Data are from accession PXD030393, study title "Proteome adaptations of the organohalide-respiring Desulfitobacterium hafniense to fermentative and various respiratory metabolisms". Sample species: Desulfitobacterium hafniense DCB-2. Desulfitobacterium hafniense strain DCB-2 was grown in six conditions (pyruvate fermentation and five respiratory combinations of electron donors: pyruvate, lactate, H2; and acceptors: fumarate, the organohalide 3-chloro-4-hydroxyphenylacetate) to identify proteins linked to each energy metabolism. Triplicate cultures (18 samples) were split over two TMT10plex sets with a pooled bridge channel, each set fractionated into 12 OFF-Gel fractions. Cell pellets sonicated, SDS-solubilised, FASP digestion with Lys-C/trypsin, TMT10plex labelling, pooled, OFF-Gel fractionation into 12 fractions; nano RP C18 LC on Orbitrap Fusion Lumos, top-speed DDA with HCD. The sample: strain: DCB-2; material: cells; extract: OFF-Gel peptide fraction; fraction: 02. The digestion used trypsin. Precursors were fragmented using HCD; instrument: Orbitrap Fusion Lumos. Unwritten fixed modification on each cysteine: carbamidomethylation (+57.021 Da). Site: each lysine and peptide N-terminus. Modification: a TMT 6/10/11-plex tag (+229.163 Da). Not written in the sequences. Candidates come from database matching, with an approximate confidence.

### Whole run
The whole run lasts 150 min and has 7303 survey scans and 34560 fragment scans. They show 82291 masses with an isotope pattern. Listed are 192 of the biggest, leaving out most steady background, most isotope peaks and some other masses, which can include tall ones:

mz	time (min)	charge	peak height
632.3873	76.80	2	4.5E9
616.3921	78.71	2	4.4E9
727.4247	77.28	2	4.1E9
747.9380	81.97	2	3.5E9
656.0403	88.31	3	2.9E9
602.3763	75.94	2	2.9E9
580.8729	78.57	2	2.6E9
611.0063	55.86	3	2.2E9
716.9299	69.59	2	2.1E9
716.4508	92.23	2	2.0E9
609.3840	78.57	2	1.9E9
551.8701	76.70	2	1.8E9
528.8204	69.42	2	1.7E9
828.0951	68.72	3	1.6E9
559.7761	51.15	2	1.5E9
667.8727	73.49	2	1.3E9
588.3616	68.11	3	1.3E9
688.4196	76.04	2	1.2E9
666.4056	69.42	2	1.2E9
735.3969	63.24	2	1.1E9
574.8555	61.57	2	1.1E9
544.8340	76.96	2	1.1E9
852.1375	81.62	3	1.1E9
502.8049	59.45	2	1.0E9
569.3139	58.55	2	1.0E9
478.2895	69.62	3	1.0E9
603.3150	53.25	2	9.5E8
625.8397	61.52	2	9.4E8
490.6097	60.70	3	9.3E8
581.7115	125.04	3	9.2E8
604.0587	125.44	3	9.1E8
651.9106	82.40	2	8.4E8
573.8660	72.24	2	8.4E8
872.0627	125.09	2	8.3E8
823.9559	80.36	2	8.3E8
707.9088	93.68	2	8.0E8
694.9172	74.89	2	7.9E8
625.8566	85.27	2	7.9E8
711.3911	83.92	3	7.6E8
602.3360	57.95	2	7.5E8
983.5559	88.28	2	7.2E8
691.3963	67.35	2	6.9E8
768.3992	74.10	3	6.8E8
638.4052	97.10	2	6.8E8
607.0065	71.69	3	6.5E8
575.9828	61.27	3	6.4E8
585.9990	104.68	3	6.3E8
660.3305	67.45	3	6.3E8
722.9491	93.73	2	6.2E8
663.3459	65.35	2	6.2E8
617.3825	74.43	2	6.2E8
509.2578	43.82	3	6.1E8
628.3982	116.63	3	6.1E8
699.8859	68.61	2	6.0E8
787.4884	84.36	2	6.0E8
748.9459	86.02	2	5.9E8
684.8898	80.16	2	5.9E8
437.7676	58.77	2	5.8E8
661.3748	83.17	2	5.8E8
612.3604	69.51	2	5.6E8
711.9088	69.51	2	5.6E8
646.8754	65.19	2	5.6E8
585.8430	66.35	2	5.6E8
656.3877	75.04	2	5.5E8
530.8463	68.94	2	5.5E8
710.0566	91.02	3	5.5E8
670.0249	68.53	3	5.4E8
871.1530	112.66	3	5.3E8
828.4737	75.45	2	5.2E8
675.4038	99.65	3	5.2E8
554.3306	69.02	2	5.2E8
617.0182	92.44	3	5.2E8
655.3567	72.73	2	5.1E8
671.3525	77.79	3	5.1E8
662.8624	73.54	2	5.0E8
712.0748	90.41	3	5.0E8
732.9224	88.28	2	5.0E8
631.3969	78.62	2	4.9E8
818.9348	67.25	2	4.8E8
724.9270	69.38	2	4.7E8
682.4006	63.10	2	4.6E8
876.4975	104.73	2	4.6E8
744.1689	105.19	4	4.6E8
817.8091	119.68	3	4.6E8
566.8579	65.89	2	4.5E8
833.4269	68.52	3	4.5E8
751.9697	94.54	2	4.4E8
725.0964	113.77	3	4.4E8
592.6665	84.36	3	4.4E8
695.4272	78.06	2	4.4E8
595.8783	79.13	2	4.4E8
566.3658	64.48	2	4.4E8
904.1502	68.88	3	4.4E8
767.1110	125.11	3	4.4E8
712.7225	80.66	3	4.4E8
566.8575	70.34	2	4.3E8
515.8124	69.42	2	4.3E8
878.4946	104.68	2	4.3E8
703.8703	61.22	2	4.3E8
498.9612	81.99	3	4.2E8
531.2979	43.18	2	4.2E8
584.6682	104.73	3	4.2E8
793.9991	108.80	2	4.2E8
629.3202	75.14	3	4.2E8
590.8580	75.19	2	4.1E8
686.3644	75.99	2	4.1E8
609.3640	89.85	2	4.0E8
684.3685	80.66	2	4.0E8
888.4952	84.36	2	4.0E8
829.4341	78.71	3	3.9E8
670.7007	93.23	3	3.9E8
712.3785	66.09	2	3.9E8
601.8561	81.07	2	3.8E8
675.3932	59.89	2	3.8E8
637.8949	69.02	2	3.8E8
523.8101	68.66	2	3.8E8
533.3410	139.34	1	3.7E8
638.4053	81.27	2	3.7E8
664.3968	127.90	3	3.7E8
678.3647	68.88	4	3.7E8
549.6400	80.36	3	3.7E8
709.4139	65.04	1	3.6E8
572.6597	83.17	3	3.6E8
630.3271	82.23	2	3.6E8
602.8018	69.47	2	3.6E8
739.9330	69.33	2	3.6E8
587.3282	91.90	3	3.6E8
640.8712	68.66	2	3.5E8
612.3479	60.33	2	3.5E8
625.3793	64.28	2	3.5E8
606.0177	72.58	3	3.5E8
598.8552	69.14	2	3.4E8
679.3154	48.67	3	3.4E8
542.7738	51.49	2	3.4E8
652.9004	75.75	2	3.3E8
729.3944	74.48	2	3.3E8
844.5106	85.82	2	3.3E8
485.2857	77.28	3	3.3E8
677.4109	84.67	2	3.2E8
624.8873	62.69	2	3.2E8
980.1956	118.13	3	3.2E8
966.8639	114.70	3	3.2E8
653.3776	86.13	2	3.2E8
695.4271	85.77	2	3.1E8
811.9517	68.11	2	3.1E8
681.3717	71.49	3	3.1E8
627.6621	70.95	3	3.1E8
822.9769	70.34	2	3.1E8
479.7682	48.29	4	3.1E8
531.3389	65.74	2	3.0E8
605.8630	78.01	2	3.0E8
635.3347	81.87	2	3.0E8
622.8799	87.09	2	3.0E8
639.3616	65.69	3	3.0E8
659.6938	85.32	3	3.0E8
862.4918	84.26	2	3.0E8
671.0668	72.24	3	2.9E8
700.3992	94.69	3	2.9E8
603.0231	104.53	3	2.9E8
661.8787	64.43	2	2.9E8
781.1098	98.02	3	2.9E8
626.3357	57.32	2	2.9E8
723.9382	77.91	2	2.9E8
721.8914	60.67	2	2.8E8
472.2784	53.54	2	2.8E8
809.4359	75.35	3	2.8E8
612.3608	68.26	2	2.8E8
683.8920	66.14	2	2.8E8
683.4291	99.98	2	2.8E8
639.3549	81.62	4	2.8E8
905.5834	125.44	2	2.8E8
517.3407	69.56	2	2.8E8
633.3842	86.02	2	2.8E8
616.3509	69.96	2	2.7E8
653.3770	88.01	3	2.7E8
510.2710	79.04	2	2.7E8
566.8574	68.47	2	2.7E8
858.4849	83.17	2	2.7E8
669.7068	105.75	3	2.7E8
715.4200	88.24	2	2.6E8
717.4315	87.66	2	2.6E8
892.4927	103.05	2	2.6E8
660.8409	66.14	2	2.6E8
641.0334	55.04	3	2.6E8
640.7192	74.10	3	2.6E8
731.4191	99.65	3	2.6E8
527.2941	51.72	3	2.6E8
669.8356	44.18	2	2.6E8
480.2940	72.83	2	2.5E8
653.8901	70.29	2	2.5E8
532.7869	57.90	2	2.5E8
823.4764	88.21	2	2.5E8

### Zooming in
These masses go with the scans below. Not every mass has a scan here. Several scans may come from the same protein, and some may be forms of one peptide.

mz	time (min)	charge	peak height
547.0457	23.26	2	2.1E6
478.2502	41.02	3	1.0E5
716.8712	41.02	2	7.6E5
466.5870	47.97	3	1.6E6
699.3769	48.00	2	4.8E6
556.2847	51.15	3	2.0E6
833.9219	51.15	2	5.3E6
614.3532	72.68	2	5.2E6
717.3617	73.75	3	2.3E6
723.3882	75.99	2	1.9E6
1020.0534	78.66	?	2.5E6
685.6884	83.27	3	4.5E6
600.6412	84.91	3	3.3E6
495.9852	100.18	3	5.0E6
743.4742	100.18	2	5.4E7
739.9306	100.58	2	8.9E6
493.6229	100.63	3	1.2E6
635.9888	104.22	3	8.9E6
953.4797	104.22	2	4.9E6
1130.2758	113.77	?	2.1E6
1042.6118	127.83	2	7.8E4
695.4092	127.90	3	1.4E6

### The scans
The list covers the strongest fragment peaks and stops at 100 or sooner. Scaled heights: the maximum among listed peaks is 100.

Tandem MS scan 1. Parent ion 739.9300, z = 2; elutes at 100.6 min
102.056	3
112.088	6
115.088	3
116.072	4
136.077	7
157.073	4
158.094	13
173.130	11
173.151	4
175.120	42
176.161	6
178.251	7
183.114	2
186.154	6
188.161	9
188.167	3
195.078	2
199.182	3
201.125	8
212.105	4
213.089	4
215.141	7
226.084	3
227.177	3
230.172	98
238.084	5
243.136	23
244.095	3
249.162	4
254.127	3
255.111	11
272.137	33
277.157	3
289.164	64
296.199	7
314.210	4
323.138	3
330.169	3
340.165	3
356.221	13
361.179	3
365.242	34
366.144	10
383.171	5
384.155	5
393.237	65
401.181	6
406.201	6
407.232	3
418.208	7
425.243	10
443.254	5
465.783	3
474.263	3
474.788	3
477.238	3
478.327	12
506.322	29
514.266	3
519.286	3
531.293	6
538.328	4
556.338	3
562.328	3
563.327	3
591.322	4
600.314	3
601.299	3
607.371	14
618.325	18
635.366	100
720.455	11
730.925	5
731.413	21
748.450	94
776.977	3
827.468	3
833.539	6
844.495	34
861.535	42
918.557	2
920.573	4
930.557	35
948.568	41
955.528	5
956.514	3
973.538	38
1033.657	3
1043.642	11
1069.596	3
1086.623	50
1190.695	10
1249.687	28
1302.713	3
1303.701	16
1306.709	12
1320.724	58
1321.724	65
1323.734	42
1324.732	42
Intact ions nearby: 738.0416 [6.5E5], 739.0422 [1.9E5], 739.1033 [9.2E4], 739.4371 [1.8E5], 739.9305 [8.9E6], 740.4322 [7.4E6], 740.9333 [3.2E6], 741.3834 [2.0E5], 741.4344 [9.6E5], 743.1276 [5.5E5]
Leading candidate: YIELISIENR
Probability: 0.99
Not ruled out: none in contention
Source protein: Transcriptional regulator, PadR-like family (Dhaf_0838, B8FX15)
Fragment ions:
imm(E)	102.056
imm(R-NH3)	112.088
imm(Y)	136.077
y1-NH3	158.094
int(IS-CO)	173.130
y1	175.120
int(IS-H2O)	183.114
int(LI-CO)	199.182
int(IS)	201.125
int(IE-CO)	215.141
int(EN-H2O)	226.084
int(LI)	227.177
cleaved tag	230.172
int(IE)	243.136
int(EN)	244.095
y2-NH3	272.137
y2	289.164
int(LIS-H2O)	296.199
int(LIS)	314.210
int(SIE)	330.169
int(IEL)	356.221
a1	365.242
b1	393.237
y3-NH3	401.181
y3	418.208
int(ELIS)	443.254
a2	478.327
b2	506.322
y4-NH3	514.266
y4	531.293
y5-H2O	600.314
y5-NH3	601.299
a3	607.371
y5	618.325
b3	635.366
a4	720.455
precursor-H2O^2	730.925
y6	731.413
b4	748.450
y7-NH3	827.468
a5	833.539
y7	844.495
b5	861.535
a6	920.573
b6-H2O	930.557
b6	948.568
y8-H2O	955.528
y8-NH3	956.514
y8	973.538
b7-H2O	1043.642
y9-NH3	1069.596
y9	1086.623
b8	1190.695

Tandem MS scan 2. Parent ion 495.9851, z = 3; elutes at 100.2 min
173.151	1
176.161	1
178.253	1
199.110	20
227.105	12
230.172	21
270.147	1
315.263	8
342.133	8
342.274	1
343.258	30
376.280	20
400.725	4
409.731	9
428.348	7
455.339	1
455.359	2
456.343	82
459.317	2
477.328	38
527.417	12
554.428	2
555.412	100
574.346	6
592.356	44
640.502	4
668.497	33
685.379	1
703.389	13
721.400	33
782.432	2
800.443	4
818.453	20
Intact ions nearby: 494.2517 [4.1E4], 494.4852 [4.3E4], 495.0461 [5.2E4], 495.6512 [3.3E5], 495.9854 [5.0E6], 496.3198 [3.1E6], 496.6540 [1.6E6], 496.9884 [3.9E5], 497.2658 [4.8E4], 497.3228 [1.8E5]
Leading candidate: LLVLPEDTK
Probability: 0.99
Not ruled out: none in contention
Source protein: Beta-lactamase domain protein (Dhaf_3607, B8FQT7)
Fragment ions:
int(PE-CO)	199.110
int(PE)	227.105
cleaved tag	230.172
a1	315.263
int(PED)	342.133
b1	343.258
y1	376.280
y5-H2O^2	400.725
y5^2	409.731
a2	428.348
b2	456.343
y2-H2O	459.317
y2	477.328
a3	527.417
b3	555.412
y3-H2O	574.346
y3	592.356
a4	640.502
b4	668.497
y4-H2O	703.389
y4	721.400
y5-H2O	800.443
y5	818.453

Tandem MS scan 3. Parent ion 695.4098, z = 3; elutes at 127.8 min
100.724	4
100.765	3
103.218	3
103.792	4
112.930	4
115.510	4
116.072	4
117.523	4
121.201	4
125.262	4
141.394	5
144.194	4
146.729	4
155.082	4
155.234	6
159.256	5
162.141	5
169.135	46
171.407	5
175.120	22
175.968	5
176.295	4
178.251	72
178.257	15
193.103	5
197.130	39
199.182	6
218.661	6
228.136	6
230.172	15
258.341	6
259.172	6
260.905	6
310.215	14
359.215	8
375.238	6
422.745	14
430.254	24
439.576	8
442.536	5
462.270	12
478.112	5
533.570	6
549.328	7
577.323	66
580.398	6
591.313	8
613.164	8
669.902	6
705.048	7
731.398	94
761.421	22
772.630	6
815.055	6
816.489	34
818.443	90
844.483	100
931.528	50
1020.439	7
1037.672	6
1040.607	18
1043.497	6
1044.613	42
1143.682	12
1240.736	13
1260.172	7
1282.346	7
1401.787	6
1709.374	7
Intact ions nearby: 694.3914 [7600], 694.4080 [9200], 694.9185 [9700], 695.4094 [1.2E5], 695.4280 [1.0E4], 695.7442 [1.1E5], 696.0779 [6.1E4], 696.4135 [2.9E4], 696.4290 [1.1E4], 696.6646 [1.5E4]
Leading candidate: EAFPGLPVIIGGIESSLR
Probability: 0.99
Not ruled out: none in contention
Source protein: Radical SAM domain protein (Dhaf_3126, B8G088)
Fragment ions:
int(PG)	155.082
int(PV-CO)	169.135
y1	175.120
int(PV)	197.130
int(IGG)	228.136
cleaved tag	230.172
int(LPV)	310.215
b1	359.215
y3	375.238
b2	430.254
y4	462.270
a3	549.328
b3	577.323
y5	591.313
b5	731.398
y7	761.421
a6	816.489
y8	818.443
b6	844.483
y9	931.528
b8	1040.607
y10	1044.613
y11	1143.682
y12	1240.736

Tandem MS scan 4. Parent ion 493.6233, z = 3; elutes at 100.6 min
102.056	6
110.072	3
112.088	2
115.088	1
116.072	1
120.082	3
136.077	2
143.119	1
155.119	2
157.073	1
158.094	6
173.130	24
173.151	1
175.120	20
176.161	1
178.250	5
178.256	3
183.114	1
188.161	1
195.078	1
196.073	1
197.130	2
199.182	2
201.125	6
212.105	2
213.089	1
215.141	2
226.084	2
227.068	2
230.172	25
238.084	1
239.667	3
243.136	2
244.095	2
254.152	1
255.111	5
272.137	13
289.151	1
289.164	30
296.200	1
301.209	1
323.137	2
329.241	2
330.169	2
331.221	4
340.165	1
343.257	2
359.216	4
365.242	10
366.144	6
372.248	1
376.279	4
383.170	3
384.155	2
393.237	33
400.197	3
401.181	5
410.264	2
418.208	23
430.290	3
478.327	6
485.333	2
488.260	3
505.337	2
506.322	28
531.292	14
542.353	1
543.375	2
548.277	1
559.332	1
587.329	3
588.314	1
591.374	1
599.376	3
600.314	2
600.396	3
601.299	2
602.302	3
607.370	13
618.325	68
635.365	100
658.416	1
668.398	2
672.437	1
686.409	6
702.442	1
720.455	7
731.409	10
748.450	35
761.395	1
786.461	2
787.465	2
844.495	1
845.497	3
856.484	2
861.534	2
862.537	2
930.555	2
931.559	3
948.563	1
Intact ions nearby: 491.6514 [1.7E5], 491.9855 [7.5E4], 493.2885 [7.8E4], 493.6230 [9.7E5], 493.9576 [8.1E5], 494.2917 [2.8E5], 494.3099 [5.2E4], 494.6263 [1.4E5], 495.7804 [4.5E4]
The same neutral mass as scan 1, in a different charge state and at about the same time. The peaks in common include scan 1's b6, y1, y2, y3, y4, y5, y6 and y7.
Leading candidate: YIELISIENR
Probability: 0.99
Not ruled out: none in contention
Source protein: Transcriptional regulator, PadR-like family (Dhaf_0838, B8FX15)
Fragment ions:
imm(E)	102.056
imm(R-NH3)	112.088
imm(Y)	136.077
y1-NH3	158.094
int(IS-CO)	173.130
y1	175.120
int(IS-H2O)	183.114
int(IS)	201.125
int(IE-CO)	215.141
int(EN-H2O)	226.084
cleaved tag	230.172
int(IE)	243.136
int(EN)	244.095
y2-NH3	272.137
y2	289.164
int(SIE)	330.169
a1	365.242
b1	393.237
y3-H2O	400.197
y3-NH3	401.181
y3	418.208
a2	478.327
b2	506.322
y4	531.292
y5-H2O	600.314
y5-NH3	601.299
a3	607.370
y5	618.325
b3	635.365
a4	720.455
y6	731.409
b4	748.450
y7	844.495
b5	861.534
b5 13C	862.537
b6-H2O	930.555
b6	948.563

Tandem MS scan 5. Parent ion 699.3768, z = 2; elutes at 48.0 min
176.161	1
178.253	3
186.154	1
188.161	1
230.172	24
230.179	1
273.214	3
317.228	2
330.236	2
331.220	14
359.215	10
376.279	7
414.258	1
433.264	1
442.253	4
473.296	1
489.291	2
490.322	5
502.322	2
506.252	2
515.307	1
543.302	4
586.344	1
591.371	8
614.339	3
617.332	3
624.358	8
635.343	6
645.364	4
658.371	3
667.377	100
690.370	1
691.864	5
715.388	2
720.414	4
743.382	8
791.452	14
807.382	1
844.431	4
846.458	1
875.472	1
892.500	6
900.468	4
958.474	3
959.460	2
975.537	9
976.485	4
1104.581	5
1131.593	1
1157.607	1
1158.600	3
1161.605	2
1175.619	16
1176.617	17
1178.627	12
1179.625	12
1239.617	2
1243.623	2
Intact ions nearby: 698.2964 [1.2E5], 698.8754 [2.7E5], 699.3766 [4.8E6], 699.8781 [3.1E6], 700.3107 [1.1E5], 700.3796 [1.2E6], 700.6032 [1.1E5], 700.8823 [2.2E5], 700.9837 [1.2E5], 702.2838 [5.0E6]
Leading candidate: EM[Oxidation]TAETNK
Probability: 0.99
Not ruled out: none in contention
Source protein: Transcriptional regulator, PadR-like family (Dhaf_0838, B8FX15)
Fragment ions:
cleaved tag	230.172
a1	331.220
b1	359.215
y1	376.279
b2-CH4SO	442.253
y2-NH3	473.296
y2	490.322
b2	506.252
b3-CH4SO	543.302
y3	591.371
b4-CH4SO	614.339
precursor-CH4SO^2	667.377
precursor-H2O^2	690.370
y4	720.414
b5-CH4SO	743.382
y5	791.452
b5	807.382
b6-CH4SO	844.431
y6-NH3	875.472
y6	892.500
b7-CH4SO	958.474
y7-CH4SO	975.537

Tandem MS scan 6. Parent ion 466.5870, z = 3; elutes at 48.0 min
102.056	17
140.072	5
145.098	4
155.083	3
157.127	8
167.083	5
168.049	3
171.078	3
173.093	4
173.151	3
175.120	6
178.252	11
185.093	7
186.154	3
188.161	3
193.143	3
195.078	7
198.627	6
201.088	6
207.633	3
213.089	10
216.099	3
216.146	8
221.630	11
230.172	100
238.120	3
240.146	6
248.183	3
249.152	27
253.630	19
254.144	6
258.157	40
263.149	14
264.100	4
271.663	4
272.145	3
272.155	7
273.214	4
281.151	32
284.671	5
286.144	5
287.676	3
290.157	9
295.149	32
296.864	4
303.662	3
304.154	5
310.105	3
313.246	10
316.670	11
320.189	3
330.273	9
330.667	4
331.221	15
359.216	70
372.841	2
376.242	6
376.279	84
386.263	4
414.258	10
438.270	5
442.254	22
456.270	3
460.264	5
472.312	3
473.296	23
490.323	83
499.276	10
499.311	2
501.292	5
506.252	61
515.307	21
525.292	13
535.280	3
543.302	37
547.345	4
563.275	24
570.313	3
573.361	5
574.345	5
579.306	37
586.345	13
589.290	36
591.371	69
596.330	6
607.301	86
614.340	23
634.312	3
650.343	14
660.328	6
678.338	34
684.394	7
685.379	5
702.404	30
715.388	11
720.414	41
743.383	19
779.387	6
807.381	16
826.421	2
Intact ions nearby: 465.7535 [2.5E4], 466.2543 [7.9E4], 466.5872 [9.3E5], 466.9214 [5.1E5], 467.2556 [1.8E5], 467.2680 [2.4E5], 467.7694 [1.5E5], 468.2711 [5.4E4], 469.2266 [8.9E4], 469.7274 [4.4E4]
The same neutral mass as scan 5, at another charge and at about the same time. Shared peaks include scan 5's b1, b2, b5, y1, y2, y3 and y4.
Leading candidate: EM[Oxidation]TAETNK
Probability: 0.99
Not ruled out: none in contention
Source protein: Transcriptional regulator, PadR-like family (Dhaf_0838, B8FX15)
Fragment ions:
imm(E)	102.056
int(TA-CO)	145.098
int(TA-H2O)	155.083
int(TA)	173.093
int(AE)	201.088
int(TN)	216.099
cleaved tag	230.172
y3-NH3^2	287.676
a1	331.221
b1	359.216
y1	376.279
b2-CH4SO	442.254
y2-H2O	472.312
y2-NH3	473.296
y2	490.323
b2	506.252
b3-CH4SO	543.302
y3-H2O	573.361
y3-NH3	574.345
a3	579.306
b3-H2O	589.290
y3	591.371
b3	607.301
b4-CH4SO	614.340
a4	650.343
b4-H2O	660.328
b4	678.338
y4-H2O	702.404
y4	720.414
b5-CH4SO	743.383
a5	779.387
b5	807.381

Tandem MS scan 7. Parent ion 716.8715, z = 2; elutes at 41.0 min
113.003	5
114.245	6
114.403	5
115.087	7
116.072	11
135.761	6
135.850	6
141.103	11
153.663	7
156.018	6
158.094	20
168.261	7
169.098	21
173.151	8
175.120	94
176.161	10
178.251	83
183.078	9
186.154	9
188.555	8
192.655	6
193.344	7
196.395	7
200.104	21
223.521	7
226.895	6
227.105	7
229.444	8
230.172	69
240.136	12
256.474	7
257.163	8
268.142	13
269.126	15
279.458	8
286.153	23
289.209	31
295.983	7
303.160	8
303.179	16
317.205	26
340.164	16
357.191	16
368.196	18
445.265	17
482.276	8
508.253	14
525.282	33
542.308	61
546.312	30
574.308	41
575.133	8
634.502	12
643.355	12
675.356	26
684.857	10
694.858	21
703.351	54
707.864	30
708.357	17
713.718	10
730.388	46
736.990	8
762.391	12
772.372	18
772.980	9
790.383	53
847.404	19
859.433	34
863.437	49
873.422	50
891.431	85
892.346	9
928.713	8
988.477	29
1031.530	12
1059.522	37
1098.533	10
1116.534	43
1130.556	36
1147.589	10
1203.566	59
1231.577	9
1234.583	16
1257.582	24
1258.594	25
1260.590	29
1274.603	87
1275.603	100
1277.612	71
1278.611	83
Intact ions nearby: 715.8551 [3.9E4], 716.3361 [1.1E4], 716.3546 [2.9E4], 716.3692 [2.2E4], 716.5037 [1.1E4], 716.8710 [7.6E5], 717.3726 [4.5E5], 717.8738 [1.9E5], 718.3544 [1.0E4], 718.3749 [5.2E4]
Leading candidate: SQEESTPAAQR
Probability: 0.99
Not ruled out: none in contention
Source protein: Ribosomal protein uS12 methylthiotransferase RimO (rimO, Q24W37)
Fragment ions:
int(PA-CO)	141.103
y1-NH3	158.094
int(PA)	169.098
y1	175.120
int(AQ)	200.104
cleaved tag	230.172
int(PAA)	240.136
y2-NH3	286.153
a1	289.209
y2	303.179
b1	317.205
y3-NH3	357.191
int(PAAQ)	368.196
b2	445.265
y5-NH3	525.282
y5	542.308
a3	546.312
b3	574.308
y6	643.355
a4	675.356
b4	703.351
precursor-H2O^2	707.864
precursor-NH3^2	708.357
y7	730.388
a5	762.391
b5-H2O	772.372
b5	790.383
y8	859.433
a6	863.437
b6-H2O	873.422
b6	891.431
b7	988.477
a8	1031.530
b8	1059.522
y10-H2O	1098.533
y10	1116.534
b9	1130.556

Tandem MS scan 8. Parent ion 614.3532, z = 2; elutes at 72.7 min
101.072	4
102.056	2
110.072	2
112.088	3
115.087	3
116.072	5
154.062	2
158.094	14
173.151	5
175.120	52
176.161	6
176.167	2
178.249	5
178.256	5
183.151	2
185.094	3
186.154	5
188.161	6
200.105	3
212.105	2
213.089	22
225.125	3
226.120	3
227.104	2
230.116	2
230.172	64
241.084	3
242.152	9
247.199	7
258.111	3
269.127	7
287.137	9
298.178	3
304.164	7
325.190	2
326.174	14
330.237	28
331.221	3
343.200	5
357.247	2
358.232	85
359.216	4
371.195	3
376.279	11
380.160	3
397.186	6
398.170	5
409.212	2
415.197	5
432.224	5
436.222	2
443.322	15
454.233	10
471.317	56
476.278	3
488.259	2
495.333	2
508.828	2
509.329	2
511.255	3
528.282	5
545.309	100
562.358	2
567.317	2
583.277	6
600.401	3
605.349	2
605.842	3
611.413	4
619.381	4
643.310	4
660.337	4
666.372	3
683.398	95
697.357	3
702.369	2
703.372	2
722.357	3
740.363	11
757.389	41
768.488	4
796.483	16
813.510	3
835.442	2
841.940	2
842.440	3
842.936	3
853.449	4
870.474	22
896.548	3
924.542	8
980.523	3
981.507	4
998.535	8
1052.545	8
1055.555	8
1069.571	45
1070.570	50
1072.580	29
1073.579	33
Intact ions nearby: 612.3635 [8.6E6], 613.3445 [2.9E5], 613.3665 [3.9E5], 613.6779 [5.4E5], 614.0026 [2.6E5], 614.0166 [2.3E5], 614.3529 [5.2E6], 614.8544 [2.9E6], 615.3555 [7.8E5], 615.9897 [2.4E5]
Leading candidate: QLPDLQER
Probability: 0.99
Not ruled out: none in contention
Source protein: Putative transcriptional regulator, XRE family (Dhaf_2426, B8FU40)
Fragment ions:
imm(Q)	101.072
imm(E)	102.056
imm(R-NH3)	112.088
y1-NH3	158.094
y1	175.120
int(PD-CO)	185.094
int(PD)	213.089
int(QE-CO)	230.116
cleaved tag	230.172
int(LQ)	242.152
int(QE)	258.111
y2-NH3	287.137
y2	304.164
int(LPD)	326.174
a1	330.237
b1	358.232
int(LQE)	371.195
y3-NH3	415.197
y3	432.224
a2	443.322
int(PDLQ)	454.233
b2	471.317
y4-NH3	528.282
y4	545.309
int(PDLQE)	583.277
precursor-H2O^2	605.349
precursor-NH3^2	605.842
y5-NH3	643.310
y5	660.337
b4-NH3	666.372
b4	683.398
y6-NH3	740.363
y6	757.389
a5	768.488
b5	796.483
y7-NH3	853.449
y7	870.474
a6	896.548
b6	924.542

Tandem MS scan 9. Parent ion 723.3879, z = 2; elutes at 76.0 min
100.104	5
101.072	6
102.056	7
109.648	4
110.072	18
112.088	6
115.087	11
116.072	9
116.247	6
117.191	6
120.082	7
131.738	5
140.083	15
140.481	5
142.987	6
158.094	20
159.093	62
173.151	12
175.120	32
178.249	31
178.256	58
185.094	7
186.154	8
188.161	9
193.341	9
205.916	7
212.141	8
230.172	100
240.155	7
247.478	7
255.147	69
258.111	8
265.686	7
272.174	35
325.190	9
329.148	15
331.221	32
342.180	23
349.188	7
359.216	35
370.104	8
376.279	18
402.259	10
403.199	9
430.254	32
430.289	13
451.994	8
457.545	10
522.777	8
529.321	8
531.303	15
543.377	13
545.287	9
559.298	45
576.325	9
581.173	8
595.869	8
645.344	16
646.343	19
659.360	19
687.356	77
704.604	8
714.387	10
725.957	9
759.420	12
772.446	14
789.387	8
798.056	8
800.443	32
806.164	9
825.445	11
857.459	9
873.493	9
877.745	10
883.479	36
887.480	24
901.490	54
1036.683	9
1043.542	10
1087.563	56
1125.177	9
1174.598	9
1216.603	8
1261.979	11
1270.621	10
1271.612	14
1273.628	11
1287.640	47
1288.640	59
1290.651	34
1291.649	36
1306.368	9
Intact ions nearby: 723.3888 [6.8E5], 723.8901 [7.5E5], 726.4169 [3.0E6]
Leading candidate: EAEQLTWSPR
Probability: 0.99
Not ruled out: none in contention
Source protein: Radical SAM domain protein (Dhaf_3126, B8G088)
Fragment ions:
imm(Q)	101.072
imm(E)	102.056
imm(R-NH3)	112.088
y1-NH3	158.094
imm(W)	159.093
y1	175.120
int(SP)	185.094
cleaved tag	230.172
y2-NH3	255.147
int(EQ)	258.111
y2	272.174
int(AEQ)	329.148
a1	331.221
y3-NH3	342.180
b1	359.216
a2	402.259
b2	430.254
a3	531.303
y4	545.287
b3	559.298
a4	659.360
b4	687.356
precursor-H2O^2	714.387
y6	759.420
a5	772.446
b5	800.443
a6	873.493
b6-H2O	883.479
y7	887.480
b6	901.490
b7	1087.563
b8	1174.598

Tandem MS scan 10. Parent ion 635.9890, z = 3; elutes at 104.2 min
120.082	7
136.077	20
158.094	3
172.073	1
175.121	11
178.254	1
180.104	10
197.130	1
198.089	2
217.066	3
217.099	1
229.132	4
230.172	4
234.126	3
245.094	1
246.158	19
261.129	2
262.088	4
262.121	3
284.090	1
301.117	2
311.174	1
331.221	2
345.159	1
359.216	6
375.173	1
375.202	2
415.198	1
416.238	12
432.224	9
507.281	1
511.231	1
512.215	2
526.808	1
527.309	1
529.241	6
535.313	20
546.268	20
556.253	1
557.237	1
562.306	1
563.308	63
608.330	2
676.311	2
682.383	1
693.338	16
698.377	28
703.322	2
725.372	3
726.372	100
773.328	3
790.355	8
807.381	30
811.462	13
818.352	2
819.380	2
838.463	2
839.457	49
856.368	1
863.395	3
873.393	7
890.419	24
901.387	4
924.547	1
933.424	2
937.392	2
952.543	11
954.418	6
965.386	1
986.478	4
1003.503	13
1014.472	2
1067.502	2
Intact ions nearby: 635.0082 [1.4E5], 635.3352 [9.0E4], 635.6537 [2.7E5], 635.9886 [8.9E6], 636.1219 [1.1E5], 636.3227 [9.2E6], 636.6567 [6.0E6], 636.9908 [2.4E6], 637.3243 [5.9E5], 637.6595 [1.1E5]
Leading candidate: EGFYILM[Oxidation]NFNGEAR
Probability: 0.99
Not ruled out: none in contention
Source protein: Small ribosomal subunit protein bS6 (rpsF, B8G0J4)
Fragment ions:
imm(F)	120.082
imm(Y)	136.077
y1-NH3	158.094
int(NG)	172.073
y1	175.121
y2-NH3	229.132
cleaved tag	230.172
int(NF-CO)	234.126
y2	246.158
int(LM[Oxidation])	261.129
int(M[Oxidation]N)	262.088
int(NF)	262.121
int(NGE)	301.117
a1	331.221
b1	359.216
int(LM[Oxidation]N)	375.173
y3	375.202
y4-NH3	415.198
b2	416.238
y4	432.224
y5-NH3	529.241
a3	535.313
y5	546.268
b3	563.308
y6-NH3	676.311
y6	693.338
a4	698.377
b4	726.372
y7-NH3	790.355
y7	807.381
a5	811.462
b5	839.457
y8-CH4SO	890.419
a6	924.547
y8-NH3	937.392
b6	952.543
y8	954.418
y9-CH4SO	1003.503
y9	1067.502

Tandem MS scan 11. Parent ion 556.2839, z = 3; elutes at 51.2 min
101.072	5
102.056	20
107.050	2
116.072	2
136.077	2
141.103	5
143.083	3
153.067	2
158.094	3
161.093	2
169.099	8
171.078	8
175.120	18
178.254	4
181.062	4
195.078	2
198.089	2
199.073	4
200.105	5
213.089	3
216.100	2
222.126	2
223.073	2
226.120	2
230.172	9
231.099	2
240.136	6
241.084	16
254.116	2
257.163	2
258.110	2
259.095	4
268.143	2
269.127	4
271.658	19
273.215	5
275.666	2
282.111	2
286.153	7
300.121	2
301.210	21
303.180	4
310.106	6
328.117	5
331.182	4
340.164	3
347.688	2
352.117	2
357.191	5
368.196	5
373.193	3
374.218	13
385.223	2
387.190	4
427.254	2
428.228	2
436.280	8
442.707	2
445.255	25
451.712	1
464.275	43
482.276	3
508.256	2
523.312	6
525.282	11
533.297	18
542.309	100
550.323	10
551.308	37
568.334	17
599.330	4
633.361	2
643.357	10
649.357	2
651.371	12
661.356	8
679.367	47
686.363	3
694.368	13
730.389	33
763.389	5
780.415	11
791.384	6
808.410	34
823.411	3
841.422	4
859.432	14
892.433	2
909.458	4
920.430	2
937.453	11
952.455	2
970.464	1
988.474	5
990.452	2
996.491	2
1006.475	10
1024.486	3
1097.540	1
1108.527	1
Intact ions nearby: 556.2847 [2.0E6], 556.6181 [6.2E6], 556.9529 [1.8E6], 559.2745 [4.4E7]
Compared with scan 7, the neutral mass is about 234.10 Da heavier. Recurring here: scan 7's y1, y2, y5, y6, y7 and y8. Shifted by that mass: that scan's b1 to 551.308 (b3 here), b2 to 679.367 (b4 here), b3 to 808.410 (b5 here), b4 to 937.453 (b6 here), b5 to 1024.486 (b7 here).
Leading candidate: AYSQEESTPAAQR
Probability: 0.99
Not ruled out: none in contention
Source protein: Ribosomal protein uS12 methylthiotransferase RimO (rimO, Q24W37)
Fragment ions:
imm(Q)	101.072
imm(E)	102.056
imm(Y)	136.077
int(PA-CO)	141.103
int(AA)	143.083
y1-NH3	158.094
int(PA)	169.099
y1	175.120
int(SQ-H2O)	198.089
int(AQ)	200.105
int(SQ)	216.100
cleaved tag	230.172
int(EE-CO)	231.099
int(PAA)	240.136
int(EE-H2O)	241.084
int(QE)	258.110
int(EE)	259.095
y5^2	271.658
a1	273.215
y2-NH3	286.153
b1	301.210
y2	303.180
y3-NH3	357.191
int(PAAQ)	368.196
y3	374.218
y4-NH3	428.228
a2	436.280
y4	445.255
b2	464.275
a3	523.312
y5-NH3	525.282
b3-H2O	533.297
y5	542.309
b3	551.308
y6	643.357
a4	651.371
b4-H2O	661.356
b4	679.367
y7	730.389
a5	780.415
b5-NH3	791.384
b5	808.410
y8-H2O	841.422
y8	859.432
a6	909.458
b6-NH3	920.430
b6	937.453
y9-H2O	970.464
y9	988.474
a7	996.491
b7-H2O	1006.475
b7	1024.486

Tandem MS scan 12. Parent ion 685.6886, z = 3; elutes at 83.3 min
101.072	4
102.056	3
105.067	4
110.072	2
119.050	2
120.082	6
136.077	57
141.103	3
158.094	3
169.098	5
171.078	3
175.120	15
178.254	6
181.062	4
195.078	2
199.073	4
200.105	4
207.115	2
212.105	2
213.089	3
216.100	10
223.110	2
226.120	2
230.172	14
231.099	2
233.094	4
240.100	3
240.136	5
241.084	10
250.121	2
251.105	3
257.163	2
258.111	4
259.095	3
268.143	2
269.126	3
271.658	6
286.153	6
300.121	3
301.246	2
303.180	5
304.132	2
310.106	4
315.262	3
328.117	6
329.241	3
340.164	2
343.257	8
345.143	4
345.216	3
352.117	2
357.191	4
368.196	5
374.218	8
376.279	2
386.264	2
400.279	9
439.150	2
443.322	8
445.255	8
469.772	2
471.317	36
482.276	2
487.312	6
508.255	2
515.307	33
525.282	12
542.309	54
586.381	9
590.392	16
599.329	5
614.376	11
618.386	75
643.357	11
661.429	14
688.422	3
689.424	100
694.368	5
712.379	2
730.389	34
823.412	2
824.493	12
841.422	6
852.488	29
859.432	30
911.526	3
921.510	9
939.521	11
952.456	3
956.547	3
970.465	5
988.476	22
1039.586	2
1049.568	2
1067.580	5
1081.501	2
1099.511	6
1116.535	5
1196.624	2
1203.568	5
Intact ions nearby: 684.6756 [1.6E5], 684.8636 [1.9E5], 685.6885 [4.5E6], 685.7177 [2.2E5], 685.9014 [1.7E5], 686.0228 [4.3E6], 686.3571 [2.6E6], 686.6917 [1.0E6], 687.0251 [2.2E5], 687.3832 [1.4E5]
Against scan 11, this peptide measures about 388.21 Da heavier. The peaks in common include scan 11's y3, y4, y5, y5^2, y6, y7, y8 and y9. Shifted by that mass: scan 11's b1 to 689.424 (b5 here), b2 to 852.488 (b6 here), b3 to 939.521 (b7 here), b4 to 1067.580 (b8 here), b5 to 1196.624 (b9 here).
Leading candidate: LGAFAYSQEESTPAAQR
Probability: 0.99
Not ruled out: none in contention
Source protein: Ribosomal protein uS12 methylthiotransferase RimO (rimO, Q24W37)
Fragment ions:
imm(Q)	101.072
imm(E)	102.056
imm(F)	120.082
imm(Y)	136.077
int(PA-CO)	141.103
y1-NH3	158.094
int(PA)	169.098
y1	175.120
int(AQ)	200.105
int(SQ)	216.100
int(YS-CO)	223.110
cleaved tag	230.172
int(EE-CO)	231.099
int(YS-H2O)	233.094
int(QE-H2O)	240.100
int(PAA)	240.136
int(EE-H2O)	241.084
int(YS)	251.105
int(QE)	258.111
int(EE)	259.095
y5^2	271.658
y2-NH3	286.153
y2	303.180
a1	315.262
b1	343.257
int(SQE)	345.143
y3-NH3	357.191
int(PAAQ)	368.196
y3	374.218
b2	400.279
a3	443.322
y4	445.255
b3	471.317
y5-NH3	525.282
y5	542.309
a4	590.392
b4	618.386
y6	643.357
a5	661.429
b5	689.424
y7-H2O	712.379
y7	730.389
a6	824.493
y8-H2O	841.422
b6	852.488
y8	859.432
a7	911.526
b7-H2O	921.510
b7	939.521
y9-H2O	970.465
y9	988.476
a8	1039.586
b8-H2O	1049.568
b8	1067.580
y10-NH3	1099.511
y10	1116.535
b9	1196.624
y11	1203.568

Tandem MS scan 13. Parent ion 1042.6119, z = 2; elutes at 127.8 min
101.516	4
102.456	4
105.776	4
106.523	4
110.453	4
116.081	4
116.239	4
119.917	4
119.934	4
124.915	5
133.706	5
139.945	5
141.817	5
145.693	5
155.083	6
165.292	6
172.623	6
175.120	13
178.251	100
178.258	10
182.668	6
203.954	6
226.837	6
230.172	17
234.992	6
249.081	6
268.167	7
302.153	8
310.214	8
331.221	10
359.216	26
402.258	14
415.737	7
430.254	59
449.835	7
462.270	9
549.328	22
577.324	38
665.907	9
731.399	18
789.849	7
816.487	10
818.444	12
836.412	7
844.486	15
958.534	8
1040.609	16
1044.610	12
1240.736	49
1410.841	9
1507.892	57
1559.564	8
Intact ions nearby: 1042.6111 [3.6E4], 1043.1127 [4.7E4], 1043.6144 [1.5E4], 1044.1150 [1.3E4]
Same neutral mass as scan 3, in a different charge state and at about the same time. Recurring here: that scan's b5, b6, b8, y1, y4, y8, y10 and y12.
Leading candidate: EAFPGLPVIIGGIESSLR
Probability: 0.99
Not ruled out: none in contention
Source protein: Radical SAM domain protein (Dhaf_3126, B8G088)
Fragment ions:
int(PG)	155.083
y1	175.120
cleaved tag	230.172
int(PGL)	268.167
int(FPG)	302.153
int(LPV)	310.214
a1	331.221
b1	359.216
a2	402.258
b2	430.254
y4	462.270
a3	549.328
b3	577.324
b5	731.399
a6	816.487
y8	818.444
b6	844.486
b8	1040.609
y10	1044.610
y12	1240.736
y14	1410.841
y15	1507.892

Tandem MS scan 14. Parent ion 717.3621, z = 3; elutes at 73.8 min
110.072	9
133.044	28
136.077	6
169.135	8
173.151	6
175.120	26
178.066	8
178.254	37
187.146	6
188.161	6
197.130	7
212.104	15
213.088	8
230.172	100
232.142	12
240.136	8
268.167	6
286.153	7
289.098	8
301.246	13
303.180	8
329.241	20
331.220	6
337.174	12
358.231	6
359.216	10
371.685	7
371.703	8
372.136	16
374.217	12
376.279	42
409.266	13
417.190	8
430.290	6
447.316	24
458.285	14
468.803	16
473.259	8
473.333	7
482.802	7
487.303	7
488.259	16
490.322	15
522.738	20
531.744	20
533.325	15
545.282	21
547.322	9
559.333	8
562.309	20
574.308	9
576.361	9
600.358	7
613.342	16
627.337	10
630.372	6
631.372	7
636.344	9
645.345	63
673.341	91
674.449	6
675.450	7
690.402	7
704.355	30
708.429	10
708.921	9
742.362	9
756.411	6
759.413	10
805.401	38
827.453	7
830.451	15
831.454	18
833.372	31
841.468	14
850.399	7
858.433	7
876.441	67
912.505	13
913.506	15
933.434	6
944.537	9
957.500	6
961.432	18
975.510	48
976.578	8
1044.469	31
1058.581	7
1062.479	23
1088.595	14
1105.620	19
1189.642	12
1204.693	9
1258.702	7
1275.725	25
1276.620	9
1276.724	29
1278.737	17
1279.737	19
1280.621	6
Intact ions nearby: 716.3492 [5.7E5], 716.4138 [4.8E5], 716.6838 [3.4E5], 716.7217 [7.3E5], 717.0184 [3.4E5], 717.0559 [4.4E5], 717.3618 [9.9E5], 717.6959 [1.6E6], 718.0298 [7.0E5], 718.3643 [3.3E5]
Leading candidate: EEGQCQTLVATGCLAQR
Probability: 0.99
Not ruled out: none in contention
Source protein: Ribosomal protein uS12 methylthiotransferase RimO (rimO, Q24W37)
Fragment ions:
imm(C(cam))	133.044
y1	175.120
cleaved tag	230.172
y2-NH3	286.153
y2	303.180
a1	331.220
b1	359.216
y3	374.217
y4	487.303
b2	488.259
b3	545.282
a4	645.345
b4	673.341
y6	704.355
y7	805.401
b5	833.372
y8-H2O	858.433
y8	876.441
a6	933.434
y9-H2O	957.500
b6	961.432
y9	975.510
b7-H2O	1044.469
b7	1062.479
y10	1088.595
y11	1189.642

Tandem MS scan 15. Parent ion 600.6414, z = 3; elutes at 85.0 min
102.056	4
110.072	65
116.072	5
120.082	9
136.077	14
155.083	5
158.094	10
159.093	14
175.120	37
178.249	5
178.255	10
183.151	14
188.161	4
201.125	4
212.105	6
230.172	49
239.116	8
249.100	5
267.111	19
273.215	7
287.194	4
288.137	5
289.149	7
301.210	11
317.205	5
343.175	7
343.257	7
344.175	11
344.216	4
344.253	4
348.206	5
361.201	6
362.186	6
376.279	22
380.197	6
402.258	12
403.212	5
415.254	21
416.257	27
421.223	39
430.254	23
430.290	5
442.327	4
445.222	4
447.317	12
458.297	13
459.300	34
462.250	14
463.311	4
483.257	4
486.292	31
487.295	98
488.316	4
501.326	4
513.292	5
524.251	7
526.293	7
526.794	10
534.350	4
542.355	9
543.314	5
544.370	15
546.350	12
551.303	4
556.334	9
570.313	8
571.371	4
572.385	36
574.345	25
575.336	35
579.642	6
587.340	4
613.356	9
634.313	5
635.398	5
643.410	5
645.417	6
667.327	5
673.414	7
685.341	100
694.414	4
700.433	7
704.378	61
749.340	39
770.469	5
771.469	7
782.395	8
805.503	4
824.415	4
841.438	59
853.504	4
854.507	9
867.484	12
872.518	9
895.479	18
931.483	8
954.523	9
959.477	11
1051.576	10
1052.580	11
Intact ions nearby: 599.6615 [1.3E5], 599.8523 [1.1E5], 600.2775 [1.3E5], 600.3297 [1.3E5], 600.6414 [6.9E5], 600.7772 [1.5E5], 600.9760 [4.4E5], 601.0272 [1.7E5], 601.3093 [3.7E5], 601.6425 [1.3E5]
Leading candidate: AEM[Oxidation]GDPLHELTWR
Probability: 0.99
Not ruled out: none in contention
Source protein: Cobalamin biosynthesis protein CobD (cobD, B8G243)
Fragment ions:
imm(E)	102.056
imm(H)	110.072
y1-NH3	158.094
imm(W)	159.093
y1	175.120
cleaved tag	230.172
a1	273.215
b1	301.210
y2-NH3	344.175
int(PLH)	348.206
y2	361.201
int(LHE-H2O)	362.186
int(LHE)	380.197
a2	402.258
y6^2	421.223
b2	430.254
y3-NH3	445.222
y3	462.250
b3-CH4SO	513.292
y8^2	526.293
b4-CH4SO	570.313
y4	575.336
b4	634.313
b5-CH4SO	685.341
y5	704.378
b5	749.340
b6-CH4SO	782.395
y6-NH3	824.415
y6	841.438
b7-CH4SO	895.479
a7	931.483
y7	954.523
b7	959.477
y8	1051.576
y8 13C	1052.580

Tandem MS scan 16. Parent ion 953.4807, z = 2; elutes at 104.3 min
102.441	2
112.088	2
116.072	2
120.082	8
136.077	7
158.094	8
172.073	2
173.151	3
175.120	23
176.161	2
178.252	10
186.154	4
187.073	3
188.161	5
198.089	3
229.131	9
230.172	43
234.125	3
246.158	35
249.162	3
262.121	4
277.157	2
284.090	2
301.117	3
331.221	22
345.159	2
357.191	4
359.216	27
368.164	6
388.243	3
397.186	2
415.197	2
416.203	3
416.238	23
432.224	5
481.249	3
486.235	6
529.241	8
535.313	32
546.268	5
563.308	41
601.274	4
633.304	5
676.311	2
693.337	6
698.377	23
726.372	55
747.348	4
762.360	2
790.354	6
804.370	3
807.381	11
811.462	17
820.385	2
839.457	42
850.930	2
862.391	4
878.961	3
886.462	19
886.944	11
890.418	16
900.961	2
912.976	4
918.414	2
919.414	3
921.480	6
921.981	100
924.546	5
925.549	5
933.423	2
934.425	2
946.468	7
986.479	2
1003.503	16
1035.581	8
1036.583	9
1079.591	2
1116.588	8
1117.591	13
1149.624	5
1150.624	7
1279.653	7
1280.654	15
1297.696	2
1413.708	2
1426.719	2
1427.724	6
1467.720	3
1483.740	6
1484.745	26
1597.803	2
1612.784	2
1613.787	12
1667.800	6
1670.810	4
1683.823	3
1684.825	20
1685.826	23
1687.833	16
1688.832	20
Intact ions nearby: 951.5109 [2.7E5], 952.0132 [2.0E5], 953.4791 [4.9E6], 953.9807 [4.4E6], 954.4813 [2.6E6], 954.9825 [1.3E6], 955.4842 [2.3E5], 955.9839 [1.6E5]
Same neutral mass as scan 10, at another charge and at about the same time. Recurring here: that scan's b4, b5, y1, y2, y4, y5, y6 and y7.
Leading candidate: EGFYILM[Oxidation]NFNGEAR
Probability: 0.99
Not ruled out: none in contention
Source protein: Small ribosomal subunit protein bS6 (rpsF, B8G0J4)
Fragment ions:
imm(R-NH3)	112.088
imm(F)	120.082
imm(Y)	136.077
y1-NH3	158.094
y1	175.120
y2-NH3	229.131
cleaved tag	230.172
y2	246.158
int(NGE)	301.117
a1	331.221
y3-H2O	357.191
b1	359.216
int(GFY)	368.164
a2	388.243
y4-NH3	415.197
b2	416.238
y4	432.224
int(GFYI)	481.249
y5-NH3	529.241
a3	535.313
y5	546.268
b3	563.308
y6-NH3	676.311
y6	693.337
a4	698.377
b4	726.372
y7-NH3	790.354
y7	807.381
a5	811.462
b5	839.457
y8-CH4SO	890.418
precursor-CH4SO^2	921.480
y9-CH4SO	1003.503
b7-CH4SO	1035.581
b7-CH4SO 13C	1036.583
y10-CH4SO	1116.588
b8-CH4SO	1149.624
y11-CH4SO	1279.653
y12-CH4SO	1426.719
y13-CH4SO	1483.740

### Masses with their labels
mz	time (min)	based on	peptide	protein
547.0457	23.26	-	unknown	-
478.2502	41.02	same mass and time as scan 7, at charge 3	SQEESTPAAQR	rimO
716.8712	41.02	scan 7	SQEESTPAAQR	rimO
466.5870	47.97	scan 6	EM[Oxidation]TAETNK	Transcriptional regulator, PadR-like family (B8FX15)
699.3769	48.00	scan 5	EM[Oxidation]TAETNK	Transcriptional regulator, PadR-like family (B8FX15)
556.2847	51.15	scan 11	AYSQEESTPAAQR	rimO
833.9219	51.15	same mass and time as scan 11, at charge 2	AYSQEESTPAAQR	rimO
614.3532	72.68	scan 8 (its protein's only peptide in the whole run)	QLPDLQER	Putative transcriptional regulator, XRE family (B8FU40) (rests on one peptide)
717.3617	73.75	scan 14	EEGQCQTLVATGCLAQR	rimO
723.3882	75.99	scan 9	EAEQLTWSPR	Radical SAM domain protein (B8G088)
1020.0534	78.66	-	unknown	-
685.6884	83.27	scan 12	LGAFAYSQEESTPAAQR	rimO
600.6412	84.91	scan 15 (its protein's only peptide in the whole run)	AEM[Oxidation]GDPLHELTWR	cobD (rests on one peptide)
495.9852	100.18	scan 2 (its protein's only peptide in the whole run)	LLVLPEDTK	Beta-lactamase domain protein (B8FQT7) (rests on one peptide)
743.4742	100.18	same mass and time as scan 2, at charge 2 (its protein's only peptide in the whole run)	LLVLPEDTK	Beta-lactamase domain protein (B8FQT7) (rests on one peptide)
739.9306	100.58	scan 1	YIELISIENR	Transcriptional regulator, PadR-like family (B8FX15)
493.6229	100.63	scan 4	YIELISIENR	Transcriptional regulator, PadR-like family (B8FX15)
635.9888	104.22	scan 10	EGFYILM[Oxidation]NFNGEAR	rpsF
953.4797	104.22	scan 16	EGFYILM[Oxidation]NFNGEAR	rpsF
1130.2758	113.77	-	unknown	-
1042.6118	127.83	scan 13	EAFPGLPVIIGGIESSLR	Radical SAM domain protein (B8G088)
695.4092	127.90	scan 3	EAFPGLPVIIGGIESSLR	Radical SAM domain protein (B8G088)

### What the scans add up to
- Scans 1, 4, 5 and 6: 2 peptides of Transcriptional regulator, PadR-like family (Dhaf_0838, B8FX15). These scans cover residues 199-208 and 279-286 of its 305 residues.
- Scans 3, 9 and 13: 2 peptides of Radical SAM domain protein (Dhaf_3126, B8G088). These scans cover residues 130-147 and 339-348 of its 642 residues.
- Scans 7, 11, 12 and 14: 4 peptides of Ribosomal protein uS12 methylthiotransferase RimO (rimO, Q24W37). These scans cover residues 72-88 and 333-349 of its 445 residues.